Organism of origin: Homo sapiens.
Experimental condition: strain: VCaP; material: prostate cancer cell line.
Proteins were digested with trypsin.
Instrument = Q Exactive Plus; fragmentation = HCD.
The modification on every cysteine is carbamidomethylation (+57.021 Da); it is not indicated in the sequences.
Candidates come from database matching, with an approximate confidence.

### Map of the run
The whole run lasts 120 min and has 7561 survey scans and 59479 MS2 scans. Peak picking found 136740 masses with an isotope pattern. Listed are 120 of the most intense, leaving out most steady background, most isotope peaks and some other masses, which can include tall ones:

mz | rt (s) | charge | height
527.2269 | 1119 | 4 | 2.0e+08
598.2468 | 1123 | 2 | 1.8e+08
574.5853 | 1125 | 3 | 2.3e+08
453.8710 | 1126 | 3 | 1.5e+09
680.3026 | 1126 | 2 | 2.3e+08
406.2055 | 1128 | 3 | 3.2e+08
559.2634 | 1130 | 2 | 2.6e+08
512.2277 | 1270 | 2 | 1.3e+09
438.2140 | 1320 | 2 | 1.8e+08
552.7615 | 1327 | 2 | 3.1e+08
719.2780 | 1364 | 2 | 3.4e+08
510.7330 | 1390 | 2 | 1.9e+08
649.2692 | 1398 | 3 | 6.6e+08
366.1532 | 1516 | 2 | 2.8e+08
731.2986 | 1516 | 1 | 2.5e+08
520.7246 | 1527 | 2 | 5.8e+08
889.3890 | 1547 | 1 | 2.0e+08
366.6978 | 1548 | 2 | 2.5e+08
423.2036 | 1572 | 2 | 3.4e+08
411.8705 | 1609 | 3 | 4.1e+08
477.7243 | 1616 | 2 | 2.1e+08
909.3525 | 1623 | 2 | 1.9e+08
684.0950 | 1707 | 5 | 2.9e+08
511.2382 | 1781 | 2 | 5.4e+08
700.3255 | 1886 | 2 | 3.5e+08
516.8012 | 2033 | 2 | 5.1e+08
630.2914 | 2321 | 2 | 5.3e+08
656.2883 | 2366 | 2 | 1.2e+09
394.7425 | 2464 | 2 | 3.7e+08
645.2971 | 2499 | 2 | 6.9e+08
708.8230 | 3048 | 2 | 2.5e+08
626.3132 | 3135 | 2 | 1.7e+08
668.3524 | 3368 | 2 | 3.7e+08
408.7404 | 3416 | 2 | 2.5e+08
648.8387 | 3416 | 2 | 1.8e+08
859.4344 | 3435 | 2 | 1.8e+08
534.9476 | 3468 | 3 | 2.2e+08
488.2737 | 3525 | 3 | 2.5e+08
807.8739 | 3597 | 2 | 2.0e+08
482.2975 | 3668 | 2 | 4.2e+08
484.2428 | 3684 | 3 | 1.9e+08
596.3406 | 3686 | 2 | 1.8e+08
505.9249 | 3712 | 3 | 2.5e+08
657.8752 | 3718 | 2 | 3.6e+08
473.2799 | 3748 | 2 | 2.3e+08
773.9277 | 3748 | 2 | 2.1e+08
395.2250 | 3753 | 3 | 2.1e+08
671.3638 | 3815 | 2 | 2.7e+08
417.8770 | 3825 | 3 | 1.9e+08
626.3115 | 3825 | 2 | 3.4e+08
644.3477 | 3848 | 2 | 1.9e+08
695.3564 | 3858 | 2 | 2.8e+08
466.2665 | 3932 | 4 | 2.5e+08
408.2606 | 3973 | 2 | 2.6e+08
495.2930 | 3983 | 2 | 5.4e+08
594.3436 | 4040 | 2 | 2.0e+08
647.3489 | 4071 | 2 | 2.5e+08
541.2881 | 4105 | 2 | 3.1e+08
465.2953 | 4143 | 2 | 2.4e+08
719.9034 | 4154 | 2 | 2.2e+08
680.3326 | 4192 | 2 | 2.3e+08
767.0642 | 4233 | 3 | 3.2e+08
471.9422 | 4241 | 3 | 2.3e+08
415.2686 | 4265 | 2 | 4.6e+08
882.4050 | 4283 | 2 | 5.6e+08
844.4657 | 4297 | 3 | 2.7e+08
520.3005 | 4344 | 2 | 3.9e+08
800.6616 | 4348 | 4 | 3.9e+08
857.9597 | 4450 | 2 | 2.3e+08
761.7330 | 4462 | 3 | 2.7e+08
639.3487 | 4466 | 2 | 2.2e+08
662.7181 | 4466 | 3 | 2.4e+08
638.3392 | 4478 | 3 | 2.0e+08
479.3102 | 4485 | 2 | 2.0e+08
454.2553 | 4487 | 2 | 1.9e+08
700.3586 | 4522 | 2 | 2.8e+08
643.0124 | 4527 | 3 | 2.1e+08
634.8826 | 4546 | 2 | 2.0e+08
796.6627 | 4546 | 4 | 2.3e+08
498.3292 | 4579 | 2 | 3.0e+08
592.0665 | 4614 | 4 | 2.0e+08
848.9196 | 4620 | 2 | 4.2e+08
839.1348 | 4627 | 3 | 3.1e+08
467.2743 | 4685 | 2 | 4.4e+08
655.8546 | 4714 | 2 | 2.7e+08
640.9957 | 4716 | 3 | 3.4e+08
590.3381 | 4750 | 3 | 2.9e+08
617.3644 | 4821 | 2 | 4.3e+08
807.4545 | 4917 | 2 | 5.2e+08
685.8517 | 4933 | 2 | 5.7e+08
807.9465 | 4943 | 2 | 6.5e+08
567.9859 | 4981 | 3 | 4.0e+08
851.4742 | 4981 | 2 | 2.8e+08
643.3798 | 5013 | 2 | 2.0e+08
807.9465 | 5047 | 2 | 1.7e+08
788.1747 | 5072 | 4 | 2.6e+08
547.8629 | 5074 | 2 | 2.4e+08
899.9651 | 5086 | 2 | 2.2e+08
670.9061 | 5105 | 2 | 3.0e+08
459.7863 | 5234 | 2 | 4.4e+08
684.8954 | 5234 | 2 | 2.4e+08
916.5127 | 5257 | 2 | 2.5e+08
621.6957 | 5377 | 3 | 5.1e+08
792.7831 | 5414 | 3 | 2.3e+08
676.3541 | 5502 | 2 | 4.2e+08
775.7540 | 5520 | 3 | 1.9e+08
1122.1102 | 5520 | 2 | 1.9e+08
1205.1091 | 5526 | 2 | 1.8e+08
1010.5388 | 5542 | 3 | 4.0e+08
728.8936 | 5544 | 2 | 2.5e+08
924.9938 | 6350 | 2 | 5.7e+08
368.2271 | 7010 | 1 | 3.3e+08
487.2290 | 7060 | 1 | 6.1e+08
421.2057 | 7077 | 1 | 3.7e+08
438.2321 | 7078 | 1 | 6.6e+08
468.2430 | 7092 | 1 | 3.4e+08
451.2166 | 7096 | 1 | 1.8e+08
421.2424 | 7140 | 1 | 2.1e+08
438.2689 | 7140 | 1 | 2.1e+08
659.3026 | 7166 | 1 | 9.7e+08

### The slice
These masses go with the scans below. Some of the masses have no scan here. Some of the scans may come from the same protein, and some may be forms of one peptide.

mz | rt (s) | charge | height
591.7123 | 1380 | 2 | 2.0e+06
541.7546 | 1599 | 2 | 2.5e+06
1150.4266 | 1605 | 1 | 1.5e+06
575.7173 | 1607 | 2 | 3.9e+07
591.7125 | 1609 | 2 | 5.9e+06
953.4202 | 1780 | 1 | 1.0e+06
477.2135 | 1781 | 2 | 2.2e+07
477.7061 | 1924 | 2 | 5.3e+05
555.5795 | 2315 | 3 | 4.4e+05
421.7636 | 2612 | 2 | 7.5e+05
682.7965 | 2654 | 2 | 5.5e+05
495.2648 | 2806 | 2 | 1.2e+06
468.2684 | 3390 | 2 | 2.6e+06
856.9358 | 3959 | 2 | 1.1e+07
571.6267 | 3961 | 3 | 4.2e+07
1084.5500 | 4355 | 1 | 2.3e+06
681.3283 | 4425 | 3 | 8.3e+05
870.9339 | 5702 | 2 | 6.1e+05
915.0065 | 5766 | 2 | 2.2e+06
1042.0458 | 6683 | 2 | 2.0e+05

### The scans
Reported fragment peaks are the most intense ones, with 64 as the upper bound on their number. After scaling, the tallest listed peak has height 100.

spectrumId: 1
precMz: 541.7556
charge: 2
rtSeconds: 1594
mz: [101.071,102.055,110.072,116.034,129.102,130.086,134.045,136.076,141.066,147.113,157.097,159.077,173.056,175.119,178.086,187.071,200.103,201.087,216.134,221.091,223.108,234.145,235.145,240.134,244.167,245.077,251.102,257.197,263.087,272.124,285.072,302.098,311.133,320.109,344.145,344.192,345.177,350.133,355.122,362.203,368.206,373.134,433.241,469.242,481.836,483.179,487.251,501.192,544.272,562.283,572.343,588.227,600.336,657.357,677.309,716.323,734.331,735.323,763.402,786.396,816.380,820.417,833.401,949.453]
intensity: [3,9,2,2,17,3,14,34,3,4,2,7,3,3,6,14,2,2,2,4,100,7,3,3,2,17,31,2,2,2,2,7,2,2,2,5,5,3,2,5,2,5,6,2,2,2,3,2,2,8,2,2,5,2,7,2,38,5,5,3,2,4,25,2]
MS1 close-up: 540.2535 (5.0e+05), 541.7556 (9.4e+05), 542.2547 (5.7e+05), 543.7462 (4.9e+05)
Assignment: KKN(deam)DIYGED, 98%
Identified fragments:
m/z 134.045: y_1 +D
m/z 263.087: y_2 +E
m/z 320.109: y_3 +G
m/z 483.179: y_4 +Y
m/z 257.197: b_2 +KK
m/z 487.251: b_4 +N(deam)D
m/z 600.336: b_5 +I
m/z 763.402: b_6 +Y
m/z 820.417: b_7 +G
m/z 949.453: b_8 +E
m/z 116.034: y_1-H2O
m/z 245.077: y_2-H2O
m/z 302.098: y_3-H2O
m/z 469.242: b_4-H2O
m/z 572.343: a_5
m/z 344.145: internal N(deam)DI
m/z 350.133: internal YGE
m/z 102.055: imm E
m/z 136.076: imm Y

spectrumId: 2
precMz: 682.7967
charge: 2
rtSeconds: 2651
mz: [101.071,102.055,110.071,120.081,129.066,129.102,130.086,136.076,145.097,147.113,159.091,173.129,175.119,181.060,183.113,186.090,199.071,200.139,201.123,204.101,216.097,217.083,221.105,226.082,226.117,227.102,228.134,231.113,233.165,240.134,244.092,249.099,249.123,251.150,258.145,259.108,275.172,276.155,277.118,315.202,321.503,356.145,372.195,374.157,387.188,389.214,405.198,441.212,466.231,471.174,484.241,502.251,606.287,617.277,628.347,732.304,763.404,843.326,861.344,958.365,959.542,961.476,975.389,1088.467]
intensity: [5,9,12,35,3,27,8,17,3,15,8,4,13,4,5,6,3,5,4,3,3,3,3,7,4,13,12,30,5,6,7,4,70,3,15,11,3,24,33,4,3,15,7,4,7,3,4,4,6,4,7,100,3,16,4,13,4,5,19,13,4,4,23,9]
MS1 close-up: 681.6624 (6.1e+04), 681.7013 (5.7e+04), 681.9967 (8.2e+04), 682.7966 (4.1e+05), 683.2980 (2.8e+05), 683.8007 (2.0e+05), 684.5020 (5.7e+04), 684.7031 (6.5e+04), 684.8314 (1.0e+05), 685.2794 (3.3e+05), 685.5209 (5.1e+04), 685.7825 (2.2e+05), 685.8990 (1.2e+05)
Assignment: EFLNEDDPEEK, 99%
Identified fragments:
m/z 147.113: y_1 +K
m/z 276.155: y_2 +E
m/z 405.198: y_3 +E
m/z 502.251: y_4 +P
m/z 617.277: y_5 +D
m/z 732.304: y_6 +D
m/z 861.344: y_7 +E
m/z 975.389: y_8 +N
m/z 1088.467: y_9 +L
m/z 277.118: b_2 +EF
m/z 129.102: y_1-H2O
m/z 130.086: y_1-NH3
m/z 258.145: y_2-H2O
m/z 387.188: y_3-H2O
m/z 484.241: y_4-H2O
m/z 958.365: y_8-NH3
m/z 259.108: b_2-H2O
m/z 372.195: b_3-H2O
m/z 102.055: a_1
m/z 249.123: a_2
m/z 200.139: internal LN-CO
m/z 216.097: internal NE-CO
m/z 226.082: internal NE-H2O
m/z 227.102: internal PE
m/z 228.134: internal LN
m/z 244.092: internal NE
m/z 356.145: internal PEE
m/z 471.174: internal DPEE
m/z 120.081: imm F

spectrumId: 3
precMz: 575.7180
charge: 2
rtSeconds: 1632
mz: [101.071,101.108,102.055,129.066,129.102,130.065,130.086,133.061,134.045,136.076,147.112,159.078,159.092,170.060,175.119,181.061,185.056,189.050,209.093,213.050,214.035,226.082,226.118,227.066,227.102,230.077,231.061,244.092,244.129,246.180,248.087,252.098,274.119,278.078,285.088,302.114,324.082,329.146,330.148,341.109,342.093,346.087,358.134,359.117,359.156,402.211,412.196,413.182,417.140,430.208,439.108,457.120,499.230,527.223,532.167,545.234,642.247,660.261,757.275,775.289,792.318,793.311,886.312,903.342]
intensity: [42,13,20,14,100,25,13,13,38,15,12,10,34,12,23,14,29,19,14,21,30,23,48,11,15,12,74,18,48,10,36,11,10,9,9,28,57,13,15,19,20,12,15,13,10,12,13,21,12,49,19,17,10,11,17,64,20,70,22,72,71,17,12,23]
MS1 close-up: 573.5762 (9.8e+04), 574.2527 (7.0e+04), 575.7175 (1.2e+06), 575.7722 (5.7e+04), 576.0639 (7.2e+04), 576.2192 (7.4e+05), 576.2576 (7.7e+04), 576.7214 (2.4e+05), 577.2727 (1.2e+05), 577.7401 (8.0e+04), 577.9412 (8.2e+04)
Assignment: KDWDDDQND, 99%
Identified fragments:
m/z 134.045: y_1 +D
m/z 248.087: y_2 +N
m/z 244.129: b_2 +KD
m/z 430.208: b_3 +W
m/z 545.234: b_4 +D
m/z 660.261: b_5 +D
m/z 775.289: b_6 +D
m/z 903.342: b_7 +Q
m/z 230.077: y_2-H2O
m/z 231.061: y_2-NH3
m/z 358.134: y_3-H2O
m/z 359.117: y_3-NH3
m/z 226.118: b_2-H2O
m/z 227.102: b_2-NH3
m/z 412.196: b_3-H2O
m/z 413.182: b_3-NH3
m/z 527.223: b_4-H2O
m/z 642.247: b_5-H2O
m/z 757.275: b_6-H2O
m/z 886.312: b_7-NH3
m/z 101.108: a_1
m/z 402.211: a_3
m/z 244.092: internal DQ
m/z 274.119: internal DW-CO
m/z 302.114: internal DW
m/z 346.087: internal DDD
m/z 417.140: internal DWD
m/z 532.167: internal DWDD
m/z 101.071: imm Q
m/z 159.092: imm W

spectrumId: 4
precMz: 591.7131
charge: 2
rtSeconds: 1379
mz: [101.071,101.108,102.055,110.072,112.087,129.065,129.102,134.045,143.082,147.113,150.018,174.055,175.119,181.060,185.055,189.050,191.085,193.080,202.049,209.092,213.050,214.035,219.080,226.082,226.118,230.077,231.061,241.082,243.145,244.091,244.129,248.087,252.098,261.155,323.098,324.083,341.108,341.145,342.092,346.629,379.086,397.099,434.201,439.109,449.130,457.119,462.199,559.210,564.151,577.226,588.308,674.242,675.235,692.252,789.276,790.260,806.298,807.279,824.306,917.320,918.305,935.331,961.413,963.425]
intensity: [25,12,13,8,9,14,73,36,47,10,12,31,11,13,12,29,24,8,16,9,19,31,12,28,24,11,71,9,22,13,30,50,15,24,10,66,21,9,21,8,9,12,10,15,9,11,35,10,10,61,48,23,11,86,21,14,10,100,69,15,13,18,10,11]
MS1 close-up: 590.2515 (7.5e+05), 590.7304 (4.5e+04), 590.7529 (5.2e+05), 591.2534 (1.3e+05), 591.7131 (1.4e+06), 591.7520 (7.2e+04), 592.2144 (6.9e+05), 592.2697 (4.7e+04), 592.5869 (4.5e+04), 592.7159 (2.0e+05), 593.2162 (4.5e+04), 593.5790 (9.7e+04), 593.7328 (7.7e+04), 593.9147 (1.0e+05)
Relative to scan 3, the neutral mass is about 31.99 Da heavier. Recurring here: that scan's b_2, y_1 and y_2. Moved by the same mass: scan 3's b_3 to 462.199, b_4 to 577.226, b_5 to 692.252, b_6 to 807.279, b_7 to 935.331.
Assignment: KDW(diox)DDDQND, 90%
Identified fragments:
m/z 134.045: y_1 +D
m/z 248.087: y_2 +N
m/z 244.129: b_2 +KD
m/z 462.199: b_3 +W(diox)
m/z 577.226: b_4 +D
m/z 692.252: b_5 +D
m/z 346.629: b_5 2+
m/z 807.279: b_6 +D
m/z 935.331: b_7 +Q
m/z 230.077: y_2-H2O
m/z 231.061: y_2-NH3
m/z 226.118: b_2-H2O
m/z 559.210: b_4-H2O
m/z 674.242: b_5-H2O
m/z 790.260: b_6-NH3
m/z 917.320: b_7-H2O
m/z 918.305: b_7-NH3
m/z 101.108: a_1
m/z 434.201: a_3
m/z 244.091: internal DQ
m/z 449.130: internal DW(diox)D
m/z 101.071: imm Q

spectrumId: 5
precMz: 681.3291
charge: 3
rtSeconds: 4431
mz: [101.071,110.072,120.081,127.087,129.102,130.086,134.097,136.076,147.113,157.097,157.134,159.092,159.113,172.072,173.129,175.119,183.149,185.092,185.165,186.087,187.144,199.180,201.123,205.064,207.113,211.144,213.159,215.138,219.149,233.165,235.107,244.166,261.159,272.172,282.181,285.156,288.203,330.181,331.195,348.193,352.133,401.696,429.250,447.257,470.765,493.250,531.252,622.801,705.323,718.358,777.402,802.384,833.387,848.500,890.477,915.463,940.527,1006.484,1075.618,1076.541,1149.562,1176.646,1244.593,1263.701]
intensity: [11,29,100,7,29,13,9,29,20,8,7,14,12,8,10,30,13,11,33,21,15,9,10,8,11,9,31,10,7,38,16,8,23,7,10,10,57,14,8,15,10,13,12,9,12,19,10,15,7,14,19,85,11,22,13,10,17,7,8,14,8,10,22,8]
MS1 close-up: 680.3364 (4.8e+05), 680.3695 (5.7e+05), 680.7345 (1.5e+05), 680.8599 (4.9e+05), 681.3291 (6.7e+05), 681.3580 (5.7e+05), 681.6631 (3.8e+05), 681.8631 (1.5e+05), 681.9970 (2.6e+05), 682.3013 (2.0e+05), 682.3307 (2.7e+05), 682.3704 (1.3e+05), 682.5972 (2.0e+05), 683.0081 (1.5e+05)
Assignment: IFSVM(ox)GFPADKDWEDIR, 99%
Identified fragments:
m/z 175.119: y_1 +R
m/z 288.203: y_2 +I
m/z 718.358: y_5 +WED
m/z 833.387: y_6 +D
m/z 1244.593: y_10
m/z 622.801: y_10 2+
m/z 261.159: b_2 +IF
m/z 348.193: b_3 +S
m/z 447.257: b_4 +V
m/z 330.181: b_3-H2O
m/z 429.250: b_4-H2O
m/z 233.165: a_2
m/z 352.133: internal M(ox)GF
m/z 120.081: imm F
m/z 159.092: imm W

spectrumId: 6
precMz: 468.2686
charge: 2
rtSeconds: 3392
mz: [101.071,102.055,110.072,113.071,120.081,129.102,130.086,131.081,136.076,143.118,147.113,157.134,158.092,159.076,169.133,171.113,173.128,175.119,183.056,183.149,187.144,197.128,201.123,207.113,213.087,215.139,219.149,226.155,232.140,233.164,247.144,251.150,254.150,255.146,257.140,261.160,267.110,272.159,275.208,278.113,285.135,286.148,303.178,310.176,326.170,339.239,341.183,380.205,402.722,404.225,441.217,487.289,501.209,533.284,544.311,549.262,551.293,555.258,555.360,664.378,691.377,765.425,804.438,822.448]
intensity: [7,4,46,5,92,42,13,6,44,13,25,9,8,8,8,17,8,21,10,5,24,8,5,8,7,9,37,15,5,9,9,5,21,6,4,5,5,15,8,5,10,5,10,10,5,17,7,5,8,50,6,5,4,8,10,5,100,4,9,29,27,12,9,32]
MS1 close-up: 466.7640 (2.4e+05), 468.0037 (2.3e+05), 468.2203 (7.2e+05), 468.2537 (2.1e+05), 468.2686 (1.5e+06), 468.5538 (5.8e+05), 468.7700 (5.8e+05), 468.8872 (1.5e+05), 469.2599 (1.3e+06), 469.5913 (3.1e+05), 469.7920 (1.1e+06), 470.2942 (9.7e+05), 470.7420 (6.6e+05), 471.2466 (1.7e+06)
Assignment: LGTLFTAGR, 99%
Identified fragments:
m/z 175.119: y_1 +R
m/z 232.140: y_2 +G
m/z 303.178: y_3 +A
m/z 404.225: y_4 +T
m/z 551.293: y_5 +F
m/z 664.378: y_6 +L
m/z 765.425: y_7 +T
m/z 822.448: y_8 +G
m/z 171.113: b_2 +LG
m/z 272.159: b_3 +T
m/z 158.092: y_1-NH3
m/z 286.148: y_3-NH3
m/z 533.284: y_5-H2O
m/z 804.438: y_8-H2O
m/z 402.722: y_8-H2O 2+
m/z 254.150: b_3-H2O
m/z 143.118: a_2
m/z 131.081: internal GT-CO
m/z 159.076: internal GT
m/z 187.144: internal TL-CO
m/z 197.128: internal TL-H2O
m/z 215.139: internal TL
m/z 233.164: internal LF-CO
m/z 261.160: internal LF
m/z 120.081: imm F

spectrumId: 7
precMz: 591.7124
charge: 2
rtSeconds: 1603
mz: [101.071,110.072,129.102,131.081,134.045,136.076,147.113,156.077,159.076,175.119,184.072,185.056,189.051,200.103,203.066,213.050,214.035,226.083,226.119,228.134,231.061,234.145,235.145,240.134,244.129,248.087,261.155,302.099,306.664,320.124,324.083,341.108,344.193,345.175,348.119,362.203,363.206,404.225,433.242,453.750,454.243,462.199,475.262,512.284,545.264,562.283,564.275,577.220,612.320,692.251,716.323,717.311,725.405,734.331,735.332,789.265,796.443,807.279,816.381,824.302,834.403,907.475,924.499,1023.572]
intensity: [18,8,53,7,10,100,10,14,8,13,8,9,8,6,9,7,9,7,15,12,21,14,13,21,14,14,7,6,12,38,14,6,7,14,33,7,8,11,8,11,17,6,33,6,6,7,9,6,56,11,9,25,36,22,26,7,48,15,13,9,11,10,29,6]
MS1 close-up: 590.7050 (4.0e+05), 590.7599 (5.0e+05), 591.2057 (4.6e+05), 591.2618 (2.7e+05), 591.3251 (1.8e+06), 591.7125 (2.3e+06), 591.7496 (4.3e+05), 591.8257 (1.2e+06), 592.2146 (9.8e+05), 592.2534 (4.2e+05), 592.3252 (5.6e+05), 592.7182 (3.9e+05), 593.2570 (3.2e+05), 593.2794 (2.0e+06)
Assignment: KDW(diox)DDDQND, 40%
Identified fragments:
m/z 134.045: y_1 +D
m/z 248.087: y_2 +N
m/z 244.129: b_2 +KD
m/z 462.199: b_3 +W(diox)
m/z 577.220: b_4 +D
m/z 692.251: b_5 +D
m/z 807.279: b_6 +D
m/z 231.061: y_2-NH3
m/z 226.119: b_2-H2O
m/z 789.265: b_6-H2O
m/z 101.071: imm Q

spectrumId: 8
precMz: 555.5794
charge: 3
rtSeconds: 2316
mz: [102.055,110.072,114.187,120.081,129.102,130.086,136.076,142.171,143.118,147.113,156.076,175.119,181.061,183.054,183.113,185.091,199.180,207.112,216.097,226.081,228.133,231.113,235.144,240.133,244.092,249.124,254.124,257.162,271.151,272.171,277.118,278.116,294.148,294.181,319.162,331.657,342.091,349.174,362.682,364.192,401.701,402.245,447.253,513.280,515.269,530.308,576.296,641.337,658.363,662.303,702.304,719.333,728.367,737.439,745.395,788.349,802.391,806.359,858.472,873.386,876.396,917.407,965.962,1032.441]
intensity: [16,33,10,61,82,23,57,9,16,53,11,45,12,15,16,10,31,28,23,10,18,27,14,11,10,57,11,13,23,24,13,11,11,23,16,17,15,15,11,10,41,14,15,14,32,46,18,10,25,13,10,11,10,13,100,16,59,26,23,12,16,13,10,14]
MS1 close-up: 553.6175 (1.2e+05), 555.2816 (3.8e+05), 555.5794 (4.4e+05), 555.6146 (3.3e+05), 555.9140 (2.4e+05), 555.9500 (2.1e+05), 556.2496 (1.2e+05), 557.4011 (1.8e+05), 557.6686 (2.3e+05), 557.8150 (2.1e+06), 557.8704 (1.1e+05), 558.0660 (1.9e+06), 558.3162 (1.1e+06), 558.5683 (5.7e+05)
Relative to scan 2, the neutral mass is about 300.14 Da heavier. Shared peaks include scan 2's b_2 and y_1. Shifted by that mass: that scan's y_2 to 576.296 (y_5 here), y_4 to 802.391 (y_7 here), y_5 to 917.407 (y_8 here), y_6 to 1032.441 (y_9 here).
Assignment: EFLNEDDPEEKGDK, 99%
Identified fragments:
m/z 147.113: y_1 +K
m/z 319.162: y_3 +GD
m/z 447.253: y_4 +K
m/z 576.296: y_5 +E
m/z 802.391: y_7 +PE
m/z 401.701: y_7 2+
m/z 917.407: y_8 +D
m/z 1032.441: y_9 +D
m/z 277.118: b_2 +EF
m/z 702.304: b_12 2+
m/z 129.102: y_1-H2O
m/z 130.086: y_1-NH3
m/z 102.055: a_1
m/z 249.124: a_2
m/z 120.081: imm F
Probably co-isolated: NRPFM(ox)GSISQQNIR (3+), giving y_1 175.119, b_2 271.151, y_3 402.245, b_4 515.269, y_5 658.363, b_5 662.303, y_6 745.395, b_7 806.359, y_7 858.472

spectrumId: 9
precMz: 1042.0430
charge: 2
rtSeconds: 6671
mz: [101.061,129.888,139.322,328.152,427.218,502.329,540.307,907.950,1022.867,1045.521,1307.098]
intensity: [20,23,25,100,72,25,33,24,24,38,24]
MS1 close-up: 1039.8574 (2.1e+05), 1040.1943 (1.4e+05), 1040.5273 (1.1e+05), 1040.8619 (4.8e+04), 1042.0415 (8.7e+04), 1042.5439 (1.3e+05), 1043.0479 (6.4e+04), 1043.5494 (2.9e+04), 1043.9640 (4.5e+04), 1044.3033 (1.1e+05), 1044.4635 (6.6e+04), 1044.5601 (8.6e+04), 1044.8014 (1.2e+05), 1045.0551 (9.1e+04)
Assignment: (fo)-LEGVLAEVAQHYQDTLIR, 40%
Identified fragments:
m/z 502.329: y_4
m/z 328.152: b_3 +(fo)-LEG
m/z 427.218: b_4 +V
m/z 540.307: b_5 +L

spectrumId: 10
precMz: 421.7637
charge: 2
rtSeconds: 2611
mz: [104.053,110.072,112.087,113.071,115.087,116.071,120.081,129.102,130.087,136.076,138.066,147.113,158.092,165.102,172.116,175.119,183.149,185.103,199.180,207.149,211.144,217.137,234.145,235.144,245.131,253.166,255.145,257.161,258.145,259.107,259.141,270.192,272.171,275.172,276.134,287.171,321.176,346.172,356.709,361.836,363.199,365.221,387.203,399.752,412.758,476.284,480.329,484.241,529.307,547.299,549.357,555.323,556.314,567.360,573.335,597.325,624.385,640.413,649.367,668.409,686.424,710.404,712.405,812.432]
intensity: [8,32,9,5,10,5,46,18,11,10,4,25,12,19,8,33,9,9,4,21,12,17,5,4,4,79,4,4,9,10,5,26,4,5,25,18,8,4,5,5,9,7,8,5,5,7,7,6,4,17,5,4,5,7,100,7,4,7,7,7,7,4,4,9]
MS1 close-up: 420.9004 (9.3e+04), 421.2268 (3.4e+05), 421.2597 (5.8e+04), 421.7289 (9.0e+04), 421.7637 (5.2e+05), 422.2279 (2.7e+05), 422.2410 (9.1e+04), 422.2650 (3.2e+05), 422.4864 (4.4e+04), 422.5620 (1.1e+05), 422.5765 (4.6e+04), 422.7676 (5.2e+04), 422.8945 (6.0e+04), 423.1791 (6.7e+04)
Assignment: RISPITR, 75% / RIPSITR, 5%
The order of two neighbouring residues is in doubt.
Identified fragments for the leading candidate:
m/z 175.119: y_1 +R
m/z 573.335: y_5
m/z 287.171: y_5 2+
m/z 686.424: y_6 +I
m/z 270.192: b_2 +RI
m/z 567.360: b_5 +SPI
m/z 668.409: b_6 +T
m/z 158.092: y_1-NH3
m/z 259.141: y_2-NH3
m/z 235.144: y_4-NH3 2+
m/z 555.323: y_5-H2O
m/z 556.314: y_5-NH3
m/z 253.166: b_2-NH3
m/z 640.413: a_6
m/z 412.758: precursor-H2O 2+
m/z 112.087: imm R-NH3
Probably co-isolated: MLIYSSK (2+), giving y_1 147.113, y_2 234.145, b_2 245.131, y_3 321.176, y_4 484.241, y_5 597.325, y_6 710.404

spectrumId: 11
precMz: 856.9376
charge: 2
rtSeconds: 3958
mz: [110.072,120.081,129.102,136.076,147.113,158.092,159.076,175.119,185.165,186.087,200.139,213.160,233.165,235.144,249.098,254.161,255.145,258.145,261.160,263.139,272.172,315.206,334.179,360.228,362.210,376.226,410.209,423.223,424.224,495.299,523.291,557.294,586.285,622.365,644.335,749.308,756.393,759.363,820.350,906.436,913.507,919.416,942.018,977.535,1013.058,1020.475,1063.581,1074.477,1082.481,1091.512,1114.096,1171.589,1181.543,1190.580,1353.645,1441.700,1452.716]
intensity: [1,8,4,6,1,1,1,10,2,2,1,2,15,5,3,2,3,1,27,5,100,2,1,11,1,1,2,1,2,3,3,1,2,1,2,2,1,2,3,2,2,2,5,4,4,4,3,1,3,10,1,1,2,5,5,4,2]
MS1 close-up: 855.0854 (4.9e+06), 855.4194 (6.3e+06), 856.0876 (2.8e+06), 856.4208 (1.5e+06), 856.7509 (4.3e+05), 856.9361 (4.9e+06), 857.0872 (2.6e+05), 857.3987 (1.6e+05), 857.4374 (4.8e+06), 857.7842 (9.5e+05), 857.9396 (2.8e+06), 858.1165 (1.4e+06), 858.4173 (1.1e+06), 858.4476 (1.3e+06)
Assignment: FLVYVANFDEKDPR, 99%
Identified fragments:
m/z 175.119: y_1 +R
m/z 272.172: y_2 +P
m/z 644.335: y_5 +EKD
m/z 759.363: y_6 +D
m/z 906.436: y_7 +F
m/z 1020.475: y_8 +N
m/z 1091.512: y_9 +A
m/z 1190.580: y_10 +V
m/z 1353.645: y_11 +Y
m/z 1452.716: y_12 +V
m/z 261.160: b_2 +FL
m/z 360.228: b_3 +V
m/z 523.291: b_4 +Y
m/z 622.365: b_5 +V
m/z 1441.700: b_12
m/z 158.092: y_1-NH3
m/z 254.161: y_2-H2O
m/z 255.145: y_2-NH3
m/z 1074.477: y_9-NH3
m/z 1181.543: b_10-NH3
m/z 233.165: a_2
m/z 495.299: a_4
m/z 185.165: internal LV-CO
m/z 186.087: internal AN
m/z 213.160: internal LV
m/z 235.144: internal VY-CO
m/z 258.145: internal EK
m/z 263.139: internal VY
m/z 362.210: internal VYV
m/z 376.226: internal LVY
m/z 120.081: imm F
m/z 136.076: imm Y

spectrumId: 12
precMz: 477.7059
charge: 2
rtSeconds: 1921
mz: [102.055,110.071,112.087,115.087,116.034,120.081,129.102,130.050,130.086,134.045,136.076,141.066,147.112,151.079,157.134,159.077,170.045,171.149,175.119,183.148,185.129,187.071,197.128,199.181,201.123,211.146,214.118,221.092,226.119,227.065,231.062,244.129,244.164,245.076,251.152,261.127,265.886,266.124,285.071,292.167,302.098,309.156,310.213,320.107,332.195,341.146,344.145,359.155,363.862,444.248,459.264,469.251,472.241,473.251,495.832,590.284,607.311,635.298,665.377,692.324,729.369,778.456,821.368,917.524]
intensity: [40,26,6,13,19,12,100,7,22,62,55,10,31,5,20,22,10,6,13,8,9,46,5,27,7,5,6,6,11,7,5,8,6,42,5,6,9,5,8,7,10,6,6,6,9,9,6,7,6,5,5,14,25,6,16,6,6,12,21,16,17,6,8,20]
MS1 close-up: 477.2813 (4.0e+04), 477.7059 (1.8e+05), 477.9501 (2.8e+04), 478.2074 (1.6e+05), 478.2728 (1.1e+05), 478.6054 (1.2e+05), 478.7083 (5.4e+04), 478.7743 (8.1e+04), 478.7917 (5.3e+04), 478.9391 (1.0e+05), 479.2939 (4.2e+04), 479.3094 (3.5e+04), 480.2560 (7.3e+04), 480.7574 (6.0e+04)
Compared with scan 1, this peptide measures about 128.10 Da lighter. The peaks in common include that scan's y_1 and y_3. Moved by the same mass: that scan's b_4 to 359.155 (b_3 here), b_5 to 472.241 (b_4 here), b_6 to 635.298 (b_5 here), b_7 to 692.324 (b_6 here), b_8 to 821.368 (b_7 here).
Assignment: KN(deam)DIYGED, 99%
Identified fragments:
m/z 134.045: y_1 +D
m/z 320.107: y_3 +GE
m/z 244.129: b_2 +KN(deam)
m/z 359.155: b_3 +D
m/z 472.241: b_4 +I
m/z 635.298: b_5 +Y
m/z 692.324: b_6 +G
m/z 821.368: b_7 +E
m/z 116.034: y_1-H2O
m/z 245.076: y_2-H2O
m/z 302.098: y_3-H2O
m/z 226.119: b_2-H2O
m/z 341.146: b_3-H2O
m/z 444.248: a_4
m/z 607.311: a_5
m/z 344.145: internal N(deam)DI
m/z 102.055: imm E
m/z 136.076: imm Y

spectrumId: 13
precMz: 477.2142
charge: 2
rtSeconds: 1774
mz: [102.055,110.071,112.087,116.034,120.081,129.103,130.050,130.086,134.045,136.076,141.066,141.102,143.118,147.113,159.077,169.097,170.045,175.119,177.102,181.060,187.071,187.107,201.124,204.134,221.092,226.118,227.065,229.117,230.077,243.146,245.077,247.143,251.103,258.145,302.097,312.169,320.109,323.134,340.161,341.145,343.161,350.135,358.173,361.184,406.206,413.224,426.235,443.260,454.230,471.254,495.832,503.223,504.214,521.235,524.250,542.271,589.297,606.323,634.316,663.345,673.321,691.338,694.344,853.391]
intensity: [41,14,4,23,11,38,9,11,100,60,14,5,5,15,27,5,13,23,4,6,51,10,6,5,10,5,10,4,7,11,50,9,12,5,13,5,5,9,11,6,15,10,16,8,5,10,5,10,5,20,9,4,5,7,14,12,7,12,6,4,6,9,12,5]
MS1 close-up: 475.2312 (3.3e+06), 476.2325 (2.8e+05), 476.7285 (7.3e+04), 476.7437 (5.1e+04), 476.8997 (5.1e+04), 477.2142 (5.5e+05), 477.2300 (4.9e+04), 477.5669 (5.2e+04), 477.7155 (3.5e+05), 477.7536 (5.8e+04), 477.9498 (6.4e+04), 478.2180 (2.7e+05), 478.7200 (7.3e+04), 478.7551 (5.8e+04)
Relative to scan 12, this peptide measures about 0.98 Da lighter. The peaks in common include that scan's y_1 and y_3. Shifted by that mass: scan 12's b_2 to 243.146, b_3 to 358.173, b_4 to 471.254, b_5 to 634.316, b_6 to 691.338.
Assignment: KNDIYGED, 99%
Identified fragments:
m/z 134.045: y_1 +D
m/z 320.109: y_3 +GE
m/z 243.146: b_2 +KN
m/z 358.173: b_3 +D
m/z 471.254: b_4 +I
m/z 634.316: b_5 +Y
m/z 691.338: b_6 +G
m/z 116.034: y_1-H2O
m/z 245.077: y_2-H2O
m/z 302.097: y_3-H2O
m/z 226.118: b_2-NH3
m/z 340.161: b_3-H2O
m/z 341.145: b_3-NH3
m/z 454.230: b_4-NH3
m/z 673.321: b_6-H2O
m/z 443.260: a_4
m/z 606.323: a_5
m/z 663.345: a_6
m/z 343.161: internal NDI
m/z 350.135: internal YGE
m/z 102.055: imm E
m/z 136.076: imm Y

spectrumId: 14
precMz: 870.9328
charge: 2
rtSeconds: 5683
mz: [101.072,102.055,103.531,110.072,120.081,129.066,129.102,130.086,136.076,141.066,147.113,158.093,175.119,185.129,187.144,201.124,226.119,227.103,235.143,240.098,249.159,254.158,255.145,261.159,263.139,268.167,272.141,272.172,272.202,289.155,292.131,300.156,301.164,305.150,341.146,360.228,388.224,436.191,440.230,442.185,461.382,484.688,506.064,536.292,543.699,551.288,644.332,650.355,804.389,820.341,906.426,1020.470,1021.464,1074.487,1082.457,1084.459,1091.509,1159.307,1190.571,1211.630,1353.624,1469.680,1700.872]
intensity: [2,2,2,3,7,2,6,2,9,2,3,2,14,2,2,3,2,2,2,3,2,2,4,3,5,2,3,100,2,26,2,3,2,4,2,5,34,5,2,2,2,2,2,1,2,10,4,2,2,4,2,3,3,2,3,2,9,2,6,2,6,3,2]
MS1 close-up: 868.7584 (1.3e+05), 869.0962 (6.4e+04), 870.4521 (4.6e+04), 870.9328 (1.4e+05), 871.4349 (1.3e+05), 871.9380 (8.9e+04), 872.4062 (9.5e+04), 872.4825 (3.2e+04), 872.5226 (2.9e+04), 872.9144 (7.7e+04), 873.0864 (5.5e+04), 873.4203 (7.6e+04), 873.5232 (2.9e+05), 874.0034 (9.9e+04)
Against scan 11, this peptide measures about 27.99 Da heavier. Shared peaks include that scan's y_1, y_2, y_5, y_7, y_8, y_9, y_10 and y_11. Moved by the same mass: scan 11's b_2 to 289.155, b_3 to 388.224, b_4 to 551.288, b_5 to 650.355, b_12 to 1469.680.
Assignment: (fo)-FLVYVANFDEKDPR, 85%
Identified fragments:
m/z 175.119: y_1 +R
m/z 272.172: y_2 +P
m/z 644.332: y_5 +EKD
m/z 906.426: y_7 +FD
m/z 1020.470: y_8 +N
m/z 1091.509: y_9 +A
m/z 1190.571: y_10 +V
m/z 1353.624: y_11 +Y
m/z 289.155: b_2 +(fo)-FL
m/z 388.224: b_3 +V
m/z 551.288: b_4 +Y
m/z 650.355: b_5 +V
m/z 1469.680: b_12
m/z 158.093: y_1-NH3
m/z 254.158: y_2-H2O
m/z 255.145: y_2-NH3
m/z 1074.487: y_9-NH3
m/z 261.159: a_2
m/z 360.228: a_3
m/z 235.143: internal VY-CO
m/z 263.139: internal VY
m/z 102.055: imm E
m/z 120.081: imm F
m/z 136.076: imm Y

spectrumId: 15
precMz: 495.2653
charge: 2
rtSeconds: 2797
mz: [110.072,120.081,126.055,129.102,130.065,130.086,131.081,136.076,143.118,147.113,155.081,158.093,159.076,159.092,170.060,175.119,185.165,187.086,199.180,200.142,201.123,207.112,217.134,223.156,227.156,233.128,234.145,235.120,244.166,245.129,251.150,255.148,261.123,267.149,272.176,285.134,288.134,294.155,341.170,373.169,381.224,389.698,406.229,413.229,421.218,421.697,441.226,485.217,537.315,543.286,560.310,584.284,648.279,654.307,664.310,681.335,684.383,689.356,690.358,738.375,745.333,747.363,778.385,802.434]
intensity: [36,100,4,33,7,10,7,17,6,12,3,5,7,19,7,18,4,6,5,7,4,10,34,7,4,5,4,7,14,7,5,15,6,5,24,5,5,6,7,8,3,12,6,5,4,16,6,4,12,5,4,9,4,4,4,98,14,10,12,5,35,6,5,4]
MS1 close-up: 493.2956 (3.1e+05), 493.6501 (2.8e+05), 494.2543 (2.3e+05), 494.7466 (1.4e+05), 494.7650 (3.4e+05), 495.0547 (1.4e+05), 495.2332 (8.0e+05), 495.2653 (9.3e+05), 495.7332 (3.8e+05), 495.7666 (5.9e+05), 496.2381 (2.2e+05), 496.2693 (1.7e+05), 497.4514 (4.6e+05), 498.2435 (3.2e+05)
Assignment: WIFHTASK, 99%
Identified fragments:
m/z 147.113: y_1 +K
m/z 234.145: y_2 +S
m/z 406.229: y_4 +TA
m/z 543.286: y_5 +H
m/z 690.358: y_6 +F
m/z 129.102: y_1-H2O
m/z 130.086: y_1-NH3
m/z 738.375: b_6-H2O
m/z 272.176: a_2
m/z 110.072: imm H
m/z 120.081: imm F
m/z 159.092: imm W

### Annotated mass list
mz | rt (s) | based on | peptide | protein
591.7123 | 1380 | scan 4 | KDW(diox)DDDQND | CCT8
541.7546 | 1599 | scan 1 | KKN(deam)DIYGED | GDI2
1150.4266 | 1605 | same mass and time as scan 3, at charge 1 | KDWDDDQND | CCT8
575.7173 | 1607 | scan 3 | KDWDDDQND | CCT8
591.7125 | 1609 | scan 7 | KDW(diox)DDDQND (only a guess) | CCT8, if the peptide is right
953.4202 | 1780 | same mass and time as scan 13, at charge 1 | KNDIYGED | GDI2
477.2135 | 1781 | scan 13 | KNDIYGED | GDI2
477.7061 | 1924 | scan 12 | KN(deam)DIYGED | GDI2
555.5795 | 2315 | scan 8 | EFLNEDDPEEKGDK | CDK19
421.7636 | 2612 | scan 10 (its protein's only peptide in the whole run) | RISPITR (uncertain) | ANO8, if the peptide is right (rests on one peptide)
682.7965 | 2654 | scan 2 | EFLNEDDPEEK | CDK19
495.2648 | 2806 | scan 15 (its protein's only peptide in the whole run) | WIFHTASK | PDE4DIP (or a close relative) (rests on one peptide)
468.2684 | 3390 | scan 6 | LGTLFTAGR | CRYBG1
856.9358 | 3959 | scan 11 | FLVYVANFDEKDPR | GDI2
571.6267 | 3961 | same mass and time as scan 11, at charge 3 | FLVYVANFDEKDPR | GDI2
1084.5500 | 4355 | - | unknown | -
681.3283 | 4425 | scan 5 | IFSVM(ox)GFPADKDWEDIR | CDK19
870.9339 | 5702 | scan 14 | (fo)-FLVYVANFDEKDPR | GDI2
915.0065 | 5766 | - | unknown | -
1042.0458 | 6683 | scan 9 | (fo)-LEGVLAEVAQHYQDTLIR (only a guess) | IQGAP1, if the peptide is right

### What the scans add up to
- Scans 1, 11, 12, 13 and 14: 3 peptides of Rab GDP dissociation inhibitor beta (GDI2, P50395). These scans cover residues 143-156 and 437-445 of its 445 residues.
- Scans 2, 5 and 8: 3 peptides of Cyclin-dependent kinase 19 (CDK19, Q9BWU1). These scans cover residues 255-271 and 357-370 of its 502 residues.